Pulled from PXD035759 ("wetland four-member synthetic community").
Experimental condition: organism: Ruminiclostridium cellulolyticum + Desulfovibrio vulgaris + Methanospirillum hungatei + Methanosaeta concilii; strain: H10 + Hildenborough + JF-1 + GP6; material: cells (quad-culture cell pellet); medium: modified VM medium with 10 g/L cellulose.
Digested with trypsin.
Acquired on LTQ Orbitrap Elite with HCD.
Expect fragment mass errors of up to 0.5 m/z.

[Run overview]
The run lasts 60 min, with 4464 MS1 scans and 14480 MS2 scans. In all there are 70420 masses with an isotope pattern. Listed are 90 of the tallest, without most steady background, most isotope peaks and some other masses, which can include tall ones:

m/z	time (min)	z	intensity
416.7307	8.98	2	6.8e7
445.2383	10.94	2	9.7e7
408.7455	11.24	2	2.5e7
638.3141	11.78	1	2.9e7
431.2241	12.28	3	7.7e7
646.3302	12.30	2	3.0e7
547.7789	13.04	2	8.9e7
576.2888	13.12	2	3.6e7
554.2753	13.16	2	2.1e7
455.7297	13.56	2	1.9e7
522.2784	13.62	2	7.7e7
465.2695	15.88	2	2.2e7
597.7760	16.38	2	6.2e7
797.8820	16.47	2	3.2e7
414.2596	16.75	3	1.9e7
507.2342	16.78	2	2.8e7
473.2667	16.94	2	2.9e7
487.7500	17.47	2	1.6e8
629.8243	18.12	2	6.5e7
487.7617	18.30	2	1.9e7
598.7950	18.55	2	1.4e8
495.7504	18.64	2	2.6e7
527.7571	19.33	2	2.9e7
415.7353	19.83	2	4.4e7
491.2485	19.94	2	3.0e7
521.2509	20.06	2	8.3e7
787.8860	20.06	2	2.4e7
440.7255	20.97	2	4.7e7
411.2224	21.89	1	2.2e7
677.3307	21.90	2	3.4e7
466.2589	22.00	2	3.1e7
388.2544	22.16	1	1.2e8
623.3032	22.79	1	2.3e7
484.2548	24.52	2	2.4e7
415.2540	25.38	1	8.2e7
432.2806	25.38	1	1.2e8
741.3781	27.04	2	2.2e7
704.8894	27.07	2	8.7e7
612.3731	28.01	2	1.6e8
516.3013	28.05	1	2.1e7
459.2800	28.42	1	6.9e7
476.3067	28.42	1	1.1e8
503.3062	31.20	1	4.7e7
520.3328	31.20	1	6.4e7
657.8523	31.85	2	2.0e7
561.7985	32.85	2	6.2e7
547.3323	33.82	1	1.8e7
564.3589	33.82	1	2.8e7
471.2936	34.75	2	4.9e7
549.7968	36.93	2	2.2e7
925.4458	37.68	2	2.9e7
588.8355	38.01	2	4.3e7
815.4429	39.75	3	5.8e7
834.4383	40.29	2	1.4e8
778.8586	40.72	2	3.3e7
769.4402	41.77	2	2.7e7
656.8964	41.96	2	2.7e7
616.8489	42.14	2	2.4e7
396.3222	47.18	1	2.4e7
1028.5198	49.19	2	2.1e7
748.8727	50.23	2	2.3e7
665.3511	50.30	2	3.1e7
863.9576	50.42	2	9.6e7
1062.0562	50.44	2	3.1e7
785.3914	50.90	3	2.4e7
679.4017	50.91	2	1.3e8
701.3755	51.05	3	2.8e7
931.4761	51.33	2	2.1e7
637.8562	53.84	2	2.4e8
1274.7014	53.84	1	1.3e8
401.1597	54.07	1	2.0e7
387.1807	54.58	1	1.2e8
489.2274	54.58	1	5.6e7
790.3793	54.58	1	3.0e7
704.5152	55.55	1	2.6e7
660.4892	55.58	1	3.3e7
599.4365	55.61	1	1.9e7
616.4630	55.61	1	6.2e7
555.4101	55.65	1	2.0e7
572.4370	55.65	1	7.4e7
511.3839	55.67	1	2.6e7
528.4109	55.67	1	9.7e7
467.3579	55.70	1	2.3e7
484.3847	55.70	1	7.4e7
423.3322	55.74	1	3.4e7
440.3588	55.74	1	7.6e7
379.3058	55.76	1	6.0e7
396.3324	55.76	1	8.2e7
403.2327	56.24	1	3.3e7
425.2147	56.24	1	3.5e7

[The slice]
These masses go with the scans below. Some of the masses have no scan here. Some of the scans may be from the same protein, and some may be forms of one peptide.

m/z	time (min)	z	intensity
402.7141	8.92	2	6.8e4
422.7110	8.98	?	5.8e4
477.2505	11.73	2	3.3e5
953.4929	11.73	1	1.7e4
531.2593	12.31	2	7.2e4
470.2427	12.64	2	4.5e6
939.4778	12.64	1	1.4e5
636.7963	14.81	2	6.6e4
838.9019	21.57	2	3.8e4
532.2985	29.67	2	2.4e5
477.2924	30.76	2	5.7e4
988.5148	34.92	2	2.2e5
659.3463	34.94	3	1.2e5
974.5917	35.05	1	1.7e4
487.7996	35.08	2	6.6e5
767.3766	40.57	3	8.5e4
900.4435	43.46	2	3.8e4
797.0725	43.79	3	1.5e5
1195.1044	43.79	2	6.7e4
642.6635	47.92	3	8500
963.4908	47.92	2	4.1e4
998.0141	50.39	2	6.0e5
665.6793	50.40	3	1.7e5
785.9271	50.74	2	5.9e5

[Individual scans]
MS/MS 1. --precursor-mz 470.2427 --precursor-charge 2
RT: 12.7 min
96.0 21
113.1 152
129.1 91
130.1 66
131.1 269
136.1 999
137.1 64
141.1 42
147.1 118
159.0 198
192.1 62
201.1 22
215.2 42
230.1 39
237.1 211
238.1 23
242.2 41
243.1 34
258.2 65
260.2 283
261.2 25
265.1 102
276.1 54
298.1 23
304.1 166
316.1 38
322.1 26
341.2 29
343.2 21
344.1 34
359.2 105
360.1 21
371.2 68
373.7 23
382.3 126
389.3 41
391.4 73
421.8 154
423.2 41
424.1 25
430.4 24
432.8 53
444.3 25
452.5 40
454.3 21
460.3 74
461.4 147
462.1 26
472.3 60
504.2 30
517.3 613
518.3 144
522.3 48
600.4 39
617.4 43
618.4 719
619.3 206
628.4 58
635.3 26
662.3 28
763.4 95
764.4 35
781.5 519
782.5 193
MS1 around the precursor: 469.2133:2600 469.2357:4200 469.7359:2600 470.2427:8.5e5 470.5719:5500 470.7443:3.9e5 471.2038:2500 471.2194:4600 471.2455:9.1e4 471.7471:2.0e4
Peak assignments:
y1+ 147.1
y2+ 260.2
y3+ 389.3
y4+ 460.3
y5+ 517.3
y6+ 618.4
y7+ 781.5
b2+ 159.0
b3+ 322.1
b4+ 423.2
y1-H2O+ 129.1
y2-H2O+ 242.2
y3-H2O+ 371.2
y6-H2O+ 600.4
y7-H2O+ 763.4
y7-H2O++ 382.3
b2-H2O+ 141.1
b3-H2O+ 304.1
b7-H2O+ 662.3
a2+ 131.1
parent-H2O++ 461.4
Imm-Y 136.1
y5+ isotope 518.3
y6+ isotope 619.3
y7+ isotope 782.5
Best hit: GTYTGAEIK
Probability: 99%
Protein: Uncharacterized protein (Ccel_2529, B8I692)

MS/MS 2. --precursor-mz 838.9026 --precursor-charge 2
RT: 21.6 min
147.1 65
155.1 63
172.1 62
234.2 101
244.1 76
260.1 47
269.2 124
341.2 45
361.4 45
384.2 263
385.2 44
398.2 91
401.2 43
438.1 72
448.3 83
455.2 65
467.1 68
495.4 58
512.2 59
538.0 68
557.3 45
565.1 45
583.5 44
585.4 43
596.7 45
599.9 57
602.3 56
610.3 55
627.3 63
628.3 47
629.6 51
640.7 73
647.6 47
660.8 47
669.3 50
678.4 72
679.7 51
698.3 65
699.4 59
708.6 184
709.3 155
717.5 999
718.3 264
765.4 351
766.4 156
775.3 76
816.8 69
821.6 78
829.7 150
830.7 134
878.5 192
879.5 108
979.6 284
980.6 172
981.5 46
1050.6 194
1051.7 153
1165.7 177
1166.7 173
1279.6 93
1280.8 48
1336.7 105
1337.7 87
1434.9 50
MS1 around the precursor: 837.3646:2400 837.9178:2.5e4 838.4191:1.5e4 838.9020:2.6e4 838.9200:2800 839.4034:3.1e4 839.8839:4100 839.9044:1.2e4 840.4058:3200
Peak assignments:
y1+ 147.1
y2+ 260.1
y3+ 361.4
y4+ 448.3
y6+ 678.4
y7+ 765.4
y8+ 878.5
y9+ 979.6
y10+ 1050.6
y11+ 1165.7
y11++ 583.5
y12+ 1279.6
y13+ 1336.7
y14++ 717.5
b3+ 244.1
b4+ 341.2
b5+ 398.2
b6+ 512.2
b7+ 627.3
b8+ 698.3
y14-H2O++ 708.6
b6-NH3+ 495.4
b7-NH3+ 610.3
parent-H2O++ 829.7
y7+ isotope 766.4
y8+ isotope 879.5
y9+ isotope 980.6
y10+ isotope 1051.7
y12+ isotope 1280.8
y13+ isotope 1337.7
Best hit: AGDPGNDATLSTESTIK
Probability: 99%
Protein: Uncharacterized protein (Ccel_2529, B8I692)

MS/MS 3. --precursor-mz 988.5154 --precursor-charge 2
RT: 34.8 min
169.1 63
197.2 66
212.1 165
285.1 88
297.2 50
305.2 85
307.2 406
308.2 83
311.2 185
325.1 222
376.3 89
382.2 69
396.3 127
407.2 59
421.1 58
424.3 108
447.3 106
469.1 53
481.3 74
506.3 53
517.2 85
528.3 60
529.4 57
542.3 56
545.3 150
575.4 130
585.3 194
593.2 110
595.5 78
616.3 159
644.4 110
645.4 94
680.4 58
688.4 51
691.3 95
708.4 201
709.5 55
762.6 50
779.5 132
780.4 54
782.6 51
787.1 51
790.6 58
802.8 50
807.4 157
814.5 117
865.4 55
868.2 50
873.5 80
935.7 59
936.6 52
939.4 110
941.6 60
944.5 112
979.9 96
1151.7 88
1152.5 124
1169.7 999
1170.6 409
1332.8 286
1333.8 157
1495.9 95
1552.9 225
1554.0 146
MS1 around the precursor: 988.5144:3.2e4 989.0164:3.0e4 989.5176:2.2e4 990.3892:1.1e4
Peak assignments:
y3+ 305.2
y4+ 376.3
y5+ 447.3
y6+ 575.4
y7+ 688.4
y9+ 873.5
y10+ 944.5
y12+ 1169.7
y12++ 585.3
y13+ 1332.8
y14+ 1495.9
y15+ 1552.9
y18++ 939.4
b2+ 197.2
b3+ 311.2
b4+ 424.3
b5+ 481.3
b6+ 644.4
b7+ 807.4
y12-H2O+ 1151.7
b4-NH3+ 407.2
b7-NH3+ 790.6
a2+ 169.1
a4+ 396.3
a6+ 616.3
a7+ 779.5
parent-H2O++ 979.9
y12+ isotope 1170.6
y13+ isotope 1333.8
y15+ isotope 1554.0
Best hit: VPNLGYYPQAGQIQAAGTK
Probability: 99%
Protein: Uncharacterized protein (Ccel_2529, B8I692)

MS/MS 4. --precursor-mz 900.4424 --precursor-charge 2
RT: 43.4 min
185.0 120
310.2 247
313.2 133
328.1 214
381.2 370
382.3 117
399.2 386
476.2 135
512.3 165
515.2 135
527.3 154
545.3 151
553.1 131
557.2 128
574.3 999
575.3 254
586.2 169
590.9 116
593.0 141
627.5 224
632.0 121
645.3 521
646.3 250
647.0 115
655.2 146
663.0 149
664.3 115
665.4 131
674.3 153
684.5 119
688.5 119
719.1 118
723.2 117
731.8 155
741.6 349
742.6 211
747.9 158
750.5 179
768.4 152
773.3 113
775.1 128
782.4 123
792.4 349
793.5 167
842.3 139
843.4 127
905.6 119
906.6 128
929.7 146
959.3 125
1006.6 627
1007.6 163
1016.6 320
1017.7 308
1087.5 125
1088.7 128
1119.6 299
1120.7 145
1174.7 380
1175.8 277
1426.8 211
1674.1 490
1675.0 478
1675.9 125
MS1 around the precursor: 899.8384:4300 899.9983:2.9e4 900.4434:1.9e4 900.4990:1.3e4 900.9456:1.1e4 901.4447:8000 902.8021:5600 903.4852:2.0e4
Peak assignments:
y5+ 574.3
y6+ 645.3
y7+ 792.4
y8+ 905.6
y9+ 1006.6
y10+ 1119.6
y13+ 1426.8
b7-NH3+ 664.3
y5+ isotope 575.3
y6+ isotope 646.3
y7+ isotope 793.5
y9+ isotope 1007.6
y10+ isotope 1120.7
Best hit: TSNAGSYITLFAPNDTK
Probability: 90%
Protein: Uncharacterized protein (Ccel_2529, B8I692)

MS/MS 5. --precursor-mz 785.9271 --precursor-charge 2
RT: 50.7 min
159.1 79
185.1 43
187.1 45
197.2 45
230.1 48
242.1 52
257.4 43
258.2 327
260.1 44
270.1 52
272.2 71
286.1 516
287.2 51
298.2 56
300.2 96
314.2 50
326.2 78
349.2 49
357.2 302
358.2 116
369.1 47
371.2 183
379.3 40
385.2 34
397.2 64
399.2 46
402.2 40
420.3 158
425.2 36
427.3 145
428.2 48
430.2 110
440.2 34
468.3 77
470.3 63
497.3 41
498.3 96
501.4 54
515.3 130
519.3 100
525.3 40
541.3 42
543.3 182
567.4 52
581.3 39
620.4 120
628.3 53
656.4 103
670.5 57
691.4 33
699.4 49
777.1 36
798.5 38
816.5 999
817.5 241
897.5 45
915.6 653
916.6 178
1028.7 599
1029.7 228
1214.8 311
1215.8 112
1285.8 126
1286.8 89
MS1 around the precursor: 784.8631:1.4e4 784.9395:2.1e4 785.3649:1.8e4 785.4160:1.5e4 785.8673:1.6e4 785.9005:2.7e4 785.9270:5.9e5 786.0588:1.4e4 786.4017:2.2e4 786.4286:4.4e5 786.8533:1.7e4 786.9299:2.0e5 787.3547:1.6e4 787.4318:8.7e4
Peak assignments:
y3+ 349.2
y4+ 420.3
y5+ 519.3
y6+ 620.4
y8+ 816.5
y9+ 915.6
y10+ 1028.7
y11+ 1214.8
y12+ 1285.8
b3+ 286.1
b4+ 357.2
b5+ 543.3
b6+ 656.4
y4-H2O+ 402.2
y5-H2O+ 501.4
y8-H2O+ 798.5
y9-H2O+ 897.5
b5-H2O+ 525.3
a3+ 258.2
a5+ 515.3
a6+ 628.3
parent-H2O++ 777.1
Imm-W 159.1
y8+ isotope 817.5
y9+ isotope 916.6
y10+ isotope 1029.7
y11+ isotope 1215.8
y12+ isotope 1286.8
Best hit: DGIAWIVPVTVASDK
Probability: 99%
Protein: Uncharacterized protein (Ccel_2529, B8I692)

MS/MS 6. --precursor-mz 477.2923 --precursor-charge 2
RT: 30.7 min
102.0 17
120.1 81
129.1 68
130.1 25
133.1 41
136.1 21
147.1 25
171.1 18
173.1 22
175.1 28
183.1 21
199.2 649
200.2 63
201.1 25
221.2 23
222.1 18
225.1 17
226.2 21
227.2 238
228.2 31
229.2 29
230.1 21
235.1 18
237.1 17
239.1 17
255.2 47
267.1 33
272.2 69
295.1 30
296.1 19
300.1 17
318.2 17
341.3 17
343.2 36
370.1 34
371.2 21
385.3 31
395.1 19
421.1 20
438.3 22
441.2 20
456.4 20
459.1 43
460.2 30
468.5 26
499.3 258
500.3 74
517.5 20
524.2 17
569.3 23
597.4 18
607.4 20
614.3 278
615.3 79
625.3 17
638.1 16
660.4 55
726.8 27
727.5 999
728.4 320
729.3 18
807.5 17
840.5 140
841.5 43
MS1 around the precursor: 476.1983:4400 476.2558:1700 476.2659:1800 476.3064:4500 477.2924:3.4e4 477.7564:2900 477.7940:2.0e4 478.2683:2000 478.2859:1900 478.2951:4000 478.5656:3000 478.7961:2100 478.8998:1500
Peak assignments:
y1+ 175.1
y2+ 272.2
y3+ 385.3
y4+ 499.3
y5+ 614.3
y6+ 727.5
y7+ 840.5
b2+ 227.2
b5+ 569.3
y2-NH3+ 255.2
a2+ 199.2
y4+ isotope 500.3
y5+ isotope 615.3
y6+ isotope 728.4
y7+ isotope 841.5
Best hit: IIIDNLPR
Probability: 99%
Protein: Uncharacterized protein (Ccel_2529, B8I692)

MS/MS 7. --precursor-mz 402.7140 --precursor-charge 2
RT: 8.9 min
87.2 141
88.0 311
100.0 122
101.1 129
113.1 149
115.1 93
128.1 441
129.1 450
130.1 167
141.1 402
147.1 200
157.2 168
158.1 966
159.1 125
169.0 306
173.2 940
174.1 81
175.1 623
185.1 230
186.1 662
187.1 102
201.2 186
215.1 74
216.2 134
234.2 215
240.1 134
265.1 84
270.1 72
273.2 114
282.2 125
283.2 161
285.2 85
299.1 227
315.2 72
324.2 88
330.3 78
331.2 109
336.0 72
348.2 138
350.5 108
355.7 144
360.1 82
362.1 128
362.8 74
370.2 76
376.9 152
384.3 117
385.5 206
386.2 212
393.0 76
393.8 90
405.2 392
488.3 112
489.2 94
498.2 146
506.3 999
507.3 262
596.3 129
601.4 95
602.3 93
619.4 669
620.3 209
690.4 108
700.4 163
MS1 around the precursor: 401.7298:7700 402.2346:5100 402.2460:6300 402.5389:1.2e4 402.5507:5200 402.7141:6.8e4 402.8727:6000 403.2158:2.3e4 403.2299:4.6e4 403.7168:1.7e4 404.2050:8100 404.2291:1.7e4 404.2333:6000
Peak assignments:
y1+ 147.1
y2+ 234.2
y3+ 348.2
y4+ 405.2
y5+ 506.3
y6+ 619.4
y7+ 690.4
b2+ 186.1
b3+ 299.1
y1-H2O+ 129.1
y2-H2O+ 216.2
y3-H2O+ 330.3
y3-NH3+ 331.2
y5-H2O+ 488.3
b2-NH3+ 169.0
b3-NH3+ 282.2
a2+ 158.1
parent-H2O++ 393.8
y5+ isotope 507.3
y6+ isotope 620.3
Best hit: NALTGNSK
Probability: 99%
Protein: tRNA N6-adenosine threonylcarbamoyltransferase (tsaD, B8I8F9)

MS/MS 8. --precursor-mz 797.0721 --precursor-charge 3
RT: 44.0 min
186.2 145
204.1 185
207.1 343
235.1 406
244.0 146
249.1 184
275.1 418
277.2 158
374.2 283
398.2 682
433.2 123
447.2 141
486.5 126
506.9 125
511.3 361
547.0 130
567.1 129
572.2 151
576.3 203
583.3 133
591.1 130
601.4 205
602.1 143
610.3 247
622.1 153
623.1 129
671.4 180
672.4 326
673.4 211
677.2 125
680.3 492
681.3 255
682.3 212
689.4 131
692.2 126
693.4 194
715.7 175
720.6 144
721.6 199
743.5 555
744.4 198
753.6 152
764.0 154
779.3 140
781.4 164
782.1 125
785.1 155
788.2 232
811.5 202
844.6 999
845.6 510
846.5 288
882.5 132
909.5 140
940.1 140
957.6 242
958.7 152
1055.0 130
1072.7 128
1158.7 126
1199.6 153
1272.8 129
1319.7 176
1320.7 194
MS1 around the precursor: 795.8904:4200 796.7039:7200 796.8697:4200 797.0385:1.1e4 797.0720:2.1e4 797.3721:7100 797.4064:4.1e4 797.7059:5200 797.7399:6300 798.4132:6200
Peak assignments:
y2+ 204.1
y3+ 275.1
y4+ 374.2
y6+ 601.4
y7+ 672.4
y8+ 743.5
y9+ 844.6
y10+ 957.6
y12+ 1158.7
y13+ 1272.8
y18++ 940.1
b2+ 235.1
b3+ 398.2
b4+ 511.3
b5+ 610.3
y2-H2O+ 186.2
b6-H2O+ 693.4
a2+ 207.1
y8+ isotope 744.4
y9+ isotope 845.6
y10+ isotope 958.7
Best hit: AYYIVTENYNSNITAAQVVAGK
Probability: 99%
Protein: Uncharacterized protein (Ccel_2529, B8I692)

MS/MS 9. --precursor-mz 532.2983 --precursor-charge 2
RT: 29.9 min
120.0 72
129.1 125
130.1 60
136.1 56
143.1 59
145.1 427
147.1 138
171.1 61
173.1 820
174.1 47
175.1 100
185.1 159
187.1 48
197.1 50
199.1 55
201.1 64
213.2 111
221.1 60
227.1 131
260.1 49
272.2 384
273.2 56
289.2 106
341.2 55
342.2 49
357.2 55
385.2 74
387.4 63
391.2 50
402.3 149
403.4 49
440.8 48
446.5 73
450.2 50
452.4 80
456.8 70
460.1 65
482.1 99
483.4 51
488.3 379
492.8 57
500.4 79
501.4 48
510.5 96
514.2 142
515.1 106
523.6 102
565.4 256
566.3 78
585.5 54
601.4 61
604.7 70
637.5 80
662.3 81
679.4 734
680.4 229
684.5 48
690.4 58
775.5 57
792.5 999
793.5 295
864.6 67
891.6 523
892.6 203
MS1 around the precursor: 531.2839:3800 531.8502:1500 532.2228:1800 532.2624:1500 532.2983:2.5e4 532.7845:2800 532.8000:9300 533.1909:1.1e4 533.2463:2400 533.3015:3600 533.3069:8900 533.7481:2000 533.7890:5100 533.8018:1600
Peak assignments:
y1+ 175.1
y2+ 289.2
y3+ 402.3
y4+ 565.4
y5+ 679.4
y6+ 792.5
y7+ 891.6
y8++ 482.1
b2+ 173.1
b3+ 272.2
b6+ 662.3
a2+ 145.1
a4+ 357.2
parent-H2O++ 523.6
Imm-Y 136.1
y3+ isotope 403.4
y4+ isotope 566.3
y5+ isotope 680.4
y6+ isotope 793.5
y7+ isotope 892.6
Best hit: TAVLNYLNR
Probability: 99%
Protein: tRNA N6-adenosine threonylcarbamoyltransferase (tsaD, B8I8F9)

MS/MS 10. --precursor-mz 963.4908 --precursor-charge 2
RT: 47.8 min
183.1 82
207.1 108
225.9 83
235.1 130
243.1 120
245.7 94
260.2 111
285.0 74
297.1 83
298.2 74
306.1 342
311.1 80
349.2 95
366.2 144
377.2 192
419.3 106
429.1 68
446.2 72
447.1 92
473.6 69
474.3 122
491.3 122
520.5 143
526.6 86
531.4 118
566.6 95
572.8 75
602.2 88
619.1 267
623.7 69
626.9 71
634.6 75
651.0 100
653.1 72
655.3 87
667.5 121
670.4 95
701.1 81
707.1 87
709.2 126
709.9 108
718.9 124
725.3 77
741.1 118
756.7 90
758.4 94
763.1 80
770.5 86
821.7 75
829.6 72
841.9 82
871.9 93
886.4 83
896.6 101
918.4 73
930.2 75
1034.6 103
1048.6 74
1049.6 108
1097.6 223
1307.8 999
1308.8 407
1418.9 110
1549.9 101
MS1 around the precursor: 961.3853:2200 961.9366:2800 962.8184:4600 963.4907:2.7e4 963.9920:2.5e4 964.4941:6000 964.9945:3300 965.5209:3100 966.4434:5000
Peak assignments:
y2+ 260.2
y4+ 520.5
y5+ 667.5
y7+ 896.6
y9+ 1097.6
y11+ 1307.8
y13+ 1549.9
b3+ 306.1
b4+ 377.2
b5+ 491.3
b8+ 829.6
b5-NH3+ 474.3
b6-NH3+ 602.2
a4+ 349.2
y11+ isotope 1308.8
Best hit: AAYANQPISNNDFFIIK
Probability: 99%
Protein: Uncharacterized protein (Ccel_2529, B8I692)

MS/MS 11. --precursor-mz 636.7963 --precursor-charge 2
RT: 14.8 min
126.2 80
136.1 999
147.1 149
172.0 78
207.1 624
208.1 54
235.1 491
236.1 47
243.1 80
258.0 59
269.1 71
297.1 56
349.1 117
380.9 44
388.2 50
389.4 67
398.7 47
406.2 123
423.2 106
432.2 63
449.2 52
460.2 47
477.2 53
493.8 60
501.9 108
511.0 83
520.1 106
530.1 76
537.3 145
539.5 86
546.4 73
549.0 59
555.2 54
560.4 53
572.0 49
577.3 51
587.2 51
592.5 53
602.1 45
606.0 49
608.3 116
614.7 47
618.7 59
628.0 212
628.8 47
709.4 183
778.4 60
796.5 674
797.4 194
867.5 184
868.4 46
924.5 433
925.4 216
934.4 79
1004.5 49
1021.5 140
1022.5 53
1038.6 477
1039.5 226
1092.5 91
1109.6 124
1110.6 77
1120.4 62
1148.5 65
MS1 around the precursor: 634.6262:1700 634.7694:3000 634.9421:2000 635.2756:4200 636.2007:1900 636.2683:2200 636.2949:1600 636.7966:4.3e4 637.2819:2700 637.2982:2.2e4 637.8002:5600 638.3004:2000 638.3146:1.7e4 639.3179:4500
Peak assignments:
y1+ 147.1
y3+ 423.2
y4+ 537.3
y5+ 608.3
y6+ 709.4
y7+ 796.5
y7++ 398.7
y8+ 867.5
y9+ 924.5
y10+ 1038.6
y10++ 520.1
y11+ 1109.6
b2+ 235.1
b3+ 349.1
b4+ 406.2
b5+ 477.2
y7-H2O+ 778.4
y10-NH3+ 1021.5
y11-NH3+ 1092.5
b4-H2O+ 388.2
b5-NH3+ 460.2
a2+ 207.1
a5+ 449.2
parent-H2O++ 628.0
y7+ isotope 797.4
y8+ isotope 868.4
y9+ isotope 925.4
y10-NH3+ isotope 1022.5
y10+ isotope 1039.5
y11+ isotope 1110.6
Best hit: YANGASTANFEK
Probability: 99%
Protein: Uncharacterized protein (Ccel_2529, B8I692)

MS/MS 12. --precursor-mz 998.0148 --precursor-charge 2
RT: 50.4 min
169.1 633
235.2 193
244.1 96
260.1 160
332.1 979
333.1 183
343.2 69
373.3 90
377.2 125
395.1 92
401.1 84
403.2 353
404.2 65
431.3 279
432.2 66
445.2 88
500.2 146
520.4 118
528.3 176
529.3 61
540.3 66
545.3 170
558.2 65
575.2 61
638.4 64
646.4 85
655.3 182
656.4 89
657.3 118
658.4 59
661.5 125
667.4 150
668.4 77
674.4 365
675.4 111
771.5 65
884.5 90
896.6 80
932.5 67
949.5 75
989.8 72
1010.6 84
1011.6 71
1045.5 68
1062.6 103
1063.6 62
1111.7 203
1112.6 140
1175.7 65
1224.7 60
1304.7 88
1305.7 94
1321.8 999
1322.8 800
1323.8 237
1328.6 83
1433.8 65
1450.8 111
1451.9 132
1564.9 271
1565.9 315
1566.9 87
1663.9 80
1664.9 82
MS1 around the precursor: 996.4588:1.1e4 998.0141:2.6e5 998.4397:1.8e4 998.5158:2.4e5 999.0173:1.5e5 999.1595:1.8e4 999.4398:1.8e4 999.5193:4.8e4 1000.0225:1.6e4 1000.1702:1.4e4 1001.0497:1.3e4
Peak assignments:
y2+ 260.1
y3+ 373.3
y4+ 520.4
y5+ 667.4
y7+ 896.6
y8+ 1010.6
y9+ 1111.7
y10+ 1224.7
y11+ 1321.8
y11++ 661.5
y12+ 1450.8
y13+ 1564.9
y14+ 1663.9
y16++ 949.5
b2+ 169.1
b3+ 332.1
b4+ 431.3
b5+ 545.3
b6+ 674.4
b7+ 771.5
b8+ 884.5
b12+ 1328.6
y11-NH3+ 1304.7
y12-NH3+ 1433.8
b5-NH3+ 528.3
b6-NH3+ 657.3
a4+ 403.2
a6+ 646.4
b4+ isotope 432.2
b5-NH3+ isotope 529.3
b6-NH3+ isotope 658.4
y5+ isotope 668.4
b6+ isotope 675.4
y9+ isotope 1112.6
y11+ isotope 1322.8
y13+ isotope 1565.9
y14+ isotope 1664.9
Best hit: PAYVNEPITNNDFFIIK
Probability: 99%
Protein: Uncharacterized protein (Ccel_2529, B8I692)

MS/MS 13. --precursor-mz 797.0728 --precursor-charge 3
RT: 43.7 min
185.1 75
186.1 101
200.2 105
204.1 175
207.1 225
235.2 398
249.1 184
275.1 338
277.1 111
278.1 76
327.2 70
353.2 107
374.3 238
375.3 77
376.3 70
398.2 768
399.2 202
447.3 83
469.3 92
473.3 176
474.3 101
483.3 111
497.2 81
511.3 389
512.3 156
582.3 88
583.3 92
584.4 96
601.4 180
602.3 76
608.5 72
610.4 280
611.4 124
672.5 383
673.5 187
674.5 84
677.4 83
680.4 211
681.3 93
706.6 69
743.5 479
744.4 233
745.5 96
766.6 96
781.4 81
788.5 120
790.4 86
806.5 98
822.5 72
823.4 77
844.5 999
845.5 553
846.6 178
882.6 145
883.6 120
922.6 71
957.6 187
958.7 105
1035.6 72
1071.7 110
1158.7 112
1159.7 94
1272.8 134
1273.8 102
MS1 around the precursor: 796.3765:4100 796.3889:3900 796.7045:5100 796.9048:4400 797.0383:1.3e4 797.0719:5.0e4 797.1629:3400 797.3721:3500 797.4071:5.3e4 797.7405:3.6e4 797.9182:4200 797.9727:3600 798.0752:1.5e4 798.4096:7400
Same precursor as scan 8 and at about the same time. Shared peaks include that scan's y4+, y6+, y7+, y8+, y9+, y10+, y12+ and y13+.
Peak assignments:
y2+ 204.1
y3+ 275.1
y4+ 374.3
y5+ 473.3
y6+ 601.4
y7+ 672.5
y8+ 743.5
y9+ 844.5
y10+ 957.6
y11+ 1071.7
y12+ 1158.7
y13+ 1272.8
b2+ 235.2
b3+ 398.2
b4+ 511.3
b5+ 610.4
y2-H2O+ 186.1
y6-H2O+ 583.3
y6-NH3+ 584.4
y15-H2O++ 766.6
b7-H2O+ 822.5
a2+ 207.1
a4+ 483.3
y4+ isotope 375.3
b3+ isotope 399.2
b4+ isotope 512.3
y6+ isotope 602.3
b5+ isotope 611.4
y7+ isotope 673.5
y8+ isotope 744.4
y9+ isotope 845.5
y10+ isotope 958.7
y13+ isotope 1273.8
Best hit: AYYIVTENYNSNITAAQVVAGK
Probability: 99%
Protein: Uncharacterized protein (Ccel_2529, B8I692)

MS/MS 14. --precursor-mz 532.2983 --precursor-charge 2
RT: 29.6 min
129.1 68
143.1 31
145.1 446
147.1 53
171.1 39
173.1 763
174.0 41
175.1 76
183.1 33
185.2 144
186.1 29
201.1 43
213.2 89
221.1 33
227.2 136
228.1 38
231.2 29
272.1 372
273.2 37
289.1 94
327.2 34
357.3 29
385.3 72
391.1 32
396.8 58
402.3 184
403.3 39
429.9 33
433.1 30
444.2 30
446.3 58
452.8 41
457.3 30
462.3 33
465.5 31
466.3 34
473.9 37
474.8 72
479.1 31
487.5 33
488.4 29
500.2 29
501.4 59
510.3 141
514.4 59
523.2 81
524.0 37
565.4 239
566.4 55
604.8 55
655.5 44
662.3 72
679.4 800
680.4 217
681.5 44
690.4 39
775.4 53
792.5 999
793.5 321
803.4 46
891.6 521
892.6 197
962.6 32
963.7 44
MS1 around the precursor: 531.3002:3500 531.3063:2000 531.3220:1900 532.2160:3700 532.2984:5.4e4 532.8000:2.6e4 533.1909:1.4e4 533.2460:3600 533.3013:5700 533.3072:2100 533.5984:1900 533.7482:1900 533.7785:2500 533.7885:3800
The same precursor as scan 9 and at about the same time. The peaks in common include scan 9's b3+, y1+, y2+, y3+, y4+, y5+, y6+ and y7+.
Peak assignments:
y1+ 175.1
y2+ 289.1
y3+ 402.3
y4+ 565.4
y5+ 679.4
y6+ 792.5
y6++ 396.8
y7+ 891.6
y8+ 962.6
b2+ 173.1
b3+ 272.1
a2+ 145.1
a4+ 357.3
parent-H2O++ 523.2
y3+ isotope 403.3
y4+ isotope 566.4
y5+ isotope 680.4
y6+ isotope 793.5
y7+ isotope 892.6
Best hit: TAVLNYLNR
Probability: 99%
Protein: tRNA N6-adenosine threonylcarbamoyltransferase (tsaD, B8I8F9)

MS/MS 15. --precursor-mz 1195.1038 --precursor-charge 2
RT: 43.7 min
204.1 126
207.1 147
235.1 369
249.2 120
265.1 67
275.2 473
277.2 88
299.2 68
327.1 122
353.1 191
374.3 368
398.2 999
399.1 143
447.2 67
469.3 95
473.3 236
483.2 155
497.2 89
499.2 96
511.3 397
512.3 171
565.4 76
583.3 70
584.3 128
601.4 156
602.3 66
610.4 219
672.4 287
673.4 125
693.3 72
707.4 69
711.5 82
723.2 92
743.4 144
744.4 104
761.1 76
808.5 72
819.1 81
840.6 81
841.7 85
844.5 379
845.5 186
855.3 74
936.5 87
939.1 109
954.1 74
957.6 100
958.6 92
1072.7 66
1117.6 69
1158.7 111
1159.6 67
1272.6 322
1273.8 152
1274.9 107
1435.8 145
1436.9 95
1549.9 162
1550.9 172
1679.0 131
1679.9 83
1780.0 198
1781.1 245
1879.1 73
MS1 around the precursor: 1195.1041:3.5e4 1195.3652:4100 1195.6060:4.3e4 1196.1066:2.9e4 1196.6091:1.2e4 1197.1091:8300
Same neutral mass as scan 8, at another charge and at about the same time. The peaks in common include that scan's y4+, y6+, y7+, y8+, y9+, y10+, y12+ and y13+.
Peak assignments:
y2+ 204.1
y3+ 275.2
y4+ 374.3
y5+ 473.3
y6+ 601.4
y7+ 672.4
y8+ 743.4
y9+ 844.5
y10+ 957.6
y12+ 1158.7
y13+ 1272.6
y14+ 1435.8
y15+ 1549.9
y16+ 1679.0
y17+ 1780.0
y18+ 1879.1
b2+ 235.1
b3+ 398.2
b4+ 511.3
b5+ 610.4
b6+ 711.5
b9+ 1117.6
y6-H2O+ 583.3
y6-NH3+ 584.3
b6-H2O+ 693.3
b8-H2O+ 936.5
a2+ 207.1
a4+ 483.2
b3+ isotope 399.1
b4+ isotope 512.3
y6+ isotope 602.3
y7+ isotope 673.4
y9+ isotope 845.5
y13+ isotope 1273.8
y14+ isotope 1436.9
y15+ isotope 1550.9
y16+ isotope 1679.9
y17+ isotope 1781.1
Best hit: AYYIVTENYNSNITAAQVVAGK
Probability: 99%
Protein: Uncharacterized protein (Ccel_2529, B8I692)

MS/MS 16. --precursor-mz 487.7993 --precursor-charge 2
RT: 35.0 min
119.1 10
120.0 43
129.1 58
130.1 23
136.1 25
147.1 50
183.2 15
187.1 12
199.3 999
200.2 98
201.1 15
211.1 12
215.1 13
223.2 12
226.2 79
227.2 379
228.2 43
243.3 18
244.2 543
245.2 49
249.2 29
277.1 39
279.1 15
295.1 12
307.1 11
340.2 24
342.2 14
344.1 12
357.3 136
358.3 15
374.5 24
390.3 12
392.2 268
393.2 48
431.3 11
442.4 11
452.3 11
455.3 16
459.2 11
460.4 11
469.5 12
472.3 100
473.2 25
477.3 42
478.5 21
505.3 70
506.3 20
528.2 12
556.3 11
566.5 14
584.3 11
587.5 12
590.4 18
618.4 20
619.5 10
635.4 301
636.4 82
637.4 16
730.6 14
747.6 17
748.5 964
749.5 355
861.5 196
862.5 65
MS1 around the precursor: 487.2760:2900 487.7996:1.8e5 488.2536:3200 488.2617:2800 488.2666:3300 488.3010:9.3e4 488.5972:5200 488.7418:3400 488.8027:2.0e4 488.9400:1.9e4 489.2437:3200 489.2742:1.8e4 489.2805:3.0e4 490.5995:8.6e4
Peak assignments:
y1+ 147.1
y2+ 244.2
y3+ 357.3
y4+ 472.3
y5+ 635.4
y6+ 748.5
y7+ 861.5
b2+ 227.2
y1-H2O+ 129.1
y2-H2O+ 226.2
a2+ 199.3
Imm-Y 136.1
y3+ isotope 358.3
y4+ isotope 473.2
y5+ isotope 636.4
y6+ isotope 749.5
y7+ isotope 862.5
Best hit: IIIYDLPK
Probability: 99%
Protein: Uncharacterized protein (Ccel_2529, B8I692)

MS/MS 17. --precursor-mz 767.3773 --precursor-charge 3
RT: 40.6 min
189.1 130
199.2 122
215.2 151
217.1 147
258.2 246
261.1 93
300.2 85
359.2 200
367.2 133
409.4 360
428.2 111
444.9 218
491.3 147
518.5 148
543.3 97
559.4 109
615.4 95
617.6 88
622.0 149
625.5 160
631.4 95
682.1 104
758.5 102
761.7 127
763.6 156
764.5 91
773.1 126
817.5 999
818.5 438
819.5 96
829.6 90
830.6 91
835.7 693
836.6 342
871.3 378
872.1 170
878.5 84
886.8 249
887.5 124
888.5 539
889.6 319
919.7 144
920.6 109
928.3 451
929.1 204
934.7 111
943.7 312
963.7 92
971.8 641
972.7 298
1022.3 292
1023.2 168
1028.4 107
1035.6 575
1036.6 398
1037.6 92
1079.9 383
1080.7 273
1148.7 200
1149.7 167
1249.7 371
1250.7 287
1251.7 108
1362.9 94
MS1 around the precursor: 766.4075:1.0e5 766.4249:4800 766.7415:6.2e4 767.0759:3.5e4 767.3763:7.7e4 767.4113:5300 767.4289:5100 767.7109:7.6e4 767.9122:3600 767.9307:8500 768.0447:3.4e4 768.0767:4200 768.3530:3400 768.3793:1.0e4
Peak assignments:
y4+ 491.3
y7+ 817.5
y7++ 409.4
y8+ 888.5
y8++ 444.9
y9+ 1035.6
y9++ 518.5
y10+ 1148.7
y11+ 1249.7
y11++ 625.5
y12+ 1362.9
y12++ 682.1
y13++ 763.6
y15++ 835.7
y16++ 871.3
y17++ 928.3
y18++ 971.8
y19++ 1022.3
y20++ 1079.9
b3+ 258.2
b4+ 359.2
b7+ 631.4
b5-H2O+ 428.2
b6-NH3+ 543.3
parent-H2O+++ 761.7
y7+ isotope 818.5
y8+ isotope 889.6
y9+ isotope 1036.6
y10+ isotope 1149.7
y11+ isotope 1250.7
Best hit: AADTSNAGSYITLFAPNDTKSR
Probability: 99%
Protein: Uncharacterized protein (Ccel_2529, B8I692)

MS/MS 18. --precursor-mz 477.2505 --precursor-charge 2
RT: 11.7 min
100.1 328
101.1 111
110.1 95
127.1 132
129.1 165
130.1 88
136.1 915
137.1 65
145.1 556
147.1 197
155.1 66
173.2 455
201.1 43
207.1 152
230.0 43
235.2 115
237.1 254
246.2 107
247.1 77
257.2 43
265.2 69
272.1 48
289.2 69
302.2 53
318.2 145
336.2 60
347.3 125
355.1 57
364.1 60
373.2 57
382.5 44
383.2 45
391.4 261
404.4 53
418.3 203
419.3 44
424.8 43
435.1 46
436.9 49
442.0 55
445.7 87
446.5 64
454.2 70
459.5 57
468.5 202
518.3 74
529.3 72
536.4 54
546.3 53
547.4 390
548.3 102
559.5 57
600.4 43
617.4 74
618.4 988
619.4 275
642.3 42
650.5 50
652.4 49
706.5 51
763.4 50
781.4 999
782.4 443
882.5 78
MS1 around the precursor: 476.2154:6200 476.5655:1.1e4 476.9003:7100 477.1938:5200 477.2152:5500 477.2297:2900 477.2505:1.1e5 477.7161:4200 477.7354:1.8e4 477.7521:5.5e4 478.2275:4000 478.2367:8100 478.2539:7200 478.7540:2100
Peak assignments:
y1+ 147.1
y2+ 246.2
y3+ 347.3
y4+ 418.3
y5+ 547.4
y6+ 618.4
y7+ 781.4
y7++ 391.4
y8+ 882.5
b2+ 173.2
b3+ 336.2
b5+ 536.4
y1-H2O+ 129.1
y5-H2O+ 529.3
y6-H2O+ 600.4
y7-H2O+ 763.4
b2-H2O+ 155.1
b3-H2O+ 318.2
b5-H2O+ 518.3
a2+ 145.1
parent-H2O++ 468.5
Imm-Y 136.1
y4+ isotope 419.3
y5+ isotope 548.3
y6+ isotope 619.4
y7+ isotope 782.4
Best hit: ATYAEATVK
Probability: 99%
Protein: Uncharacterized protein (Ccel_2529, B8I692)

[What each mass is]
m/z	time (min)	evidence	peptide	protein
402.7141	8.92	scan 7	NALTGNSK	tsaD
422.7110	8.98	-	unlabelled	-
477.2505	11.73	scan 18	ATYAEATVK	Uncharacterized protein (B8I692)
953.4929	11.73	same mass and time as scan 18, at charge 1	ATYAEATVK	Uncharacterized protein (B8I692)
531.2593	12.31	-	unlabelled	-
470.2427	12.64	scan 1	GTYTGAEIK	Uncharacterized protein (B8I692)
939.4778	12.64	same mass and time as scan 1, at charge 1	GTYTGAEIK	Uncharacterized protein (B8I692)
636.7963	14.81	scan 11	YANGASTANFEK	Uncharacterized protein (B8I692)
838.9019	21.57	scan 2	AGDPGNDATLSTESTIK	Uncharacterized protein (B8I692)
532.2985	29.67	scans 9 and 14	TAVLNYLNR	tsaD
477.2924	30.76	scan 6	IIIDNLPR	Uncharacterized protein (B8I692)
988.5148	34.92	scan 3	VPNLGYYPQAGQIQAAGTK	Uncharacterized protein (B8I692)
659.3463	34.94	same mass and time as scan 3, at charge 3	VPNLGYYPQAGQIQAAGTK	Uncharacterized protein (B8I692)
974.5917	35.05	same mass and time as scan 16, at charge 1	IIIYDLPK	Uncharacterized protein (B8I692)
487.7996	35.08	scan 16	IIIYDLPK	Uncharacterized protein (B8I692)
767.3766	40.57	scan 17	AADTSNAGSYITLFAPNDTKSR	Uncharacterized protein (B8I692)
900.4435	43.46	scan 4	TSNAGSYITLFAPNDTK	Uncharacterized protein (B8I692)
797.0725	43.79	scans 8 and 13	AYYIVTENYNSNITAAQVVAGK	Uncharacterized protein (B8I692)
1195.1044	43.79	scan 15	AYYIVTENYNSNITAAQVVAGK	Uncharacterized protein (B8I692)
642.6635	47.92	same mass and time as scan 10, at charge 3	AAYANQPISNNDFFIIK	Uncharacterized protein (B8I692)
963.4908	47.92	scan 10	AAYANQPISNNDFFIIK	Uncharacterized protein (B8I692)
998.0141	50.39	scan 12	PAYVNEPITNNDFFIIK	Uncharacterized protein (B8I692)
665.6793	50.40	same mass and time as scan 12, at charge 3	PAYVNEPITNNDFFIIK	Uncharacterized protein (B8I692)
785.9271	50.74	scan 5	DGIAWIVPVTVASDK	Uncharacterized protein (B8I692)

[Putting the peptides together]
- Scans 1, 2, 3, 4, 5, 6, 8, 10, 11, 12, 13, 15, 16, 17 and 18: 13 peptides of Uncharacterized protein (Ccel_2529, B8I692). These scans cover residues 32-48, 117-133, 187-208, 231-238, 330-338, 355-371, 521-535, 627-648, 654-665, 705-723, 784-791 and 883-891 of its 944 residues.
- Scans 7, 9 and 14: 2 peptides of tRNA N6-adenosine threonylcarbamoyltransferase (tsaD, B8I8F9). These scans cover residues 188-195 and 218-226 of its 342 residues.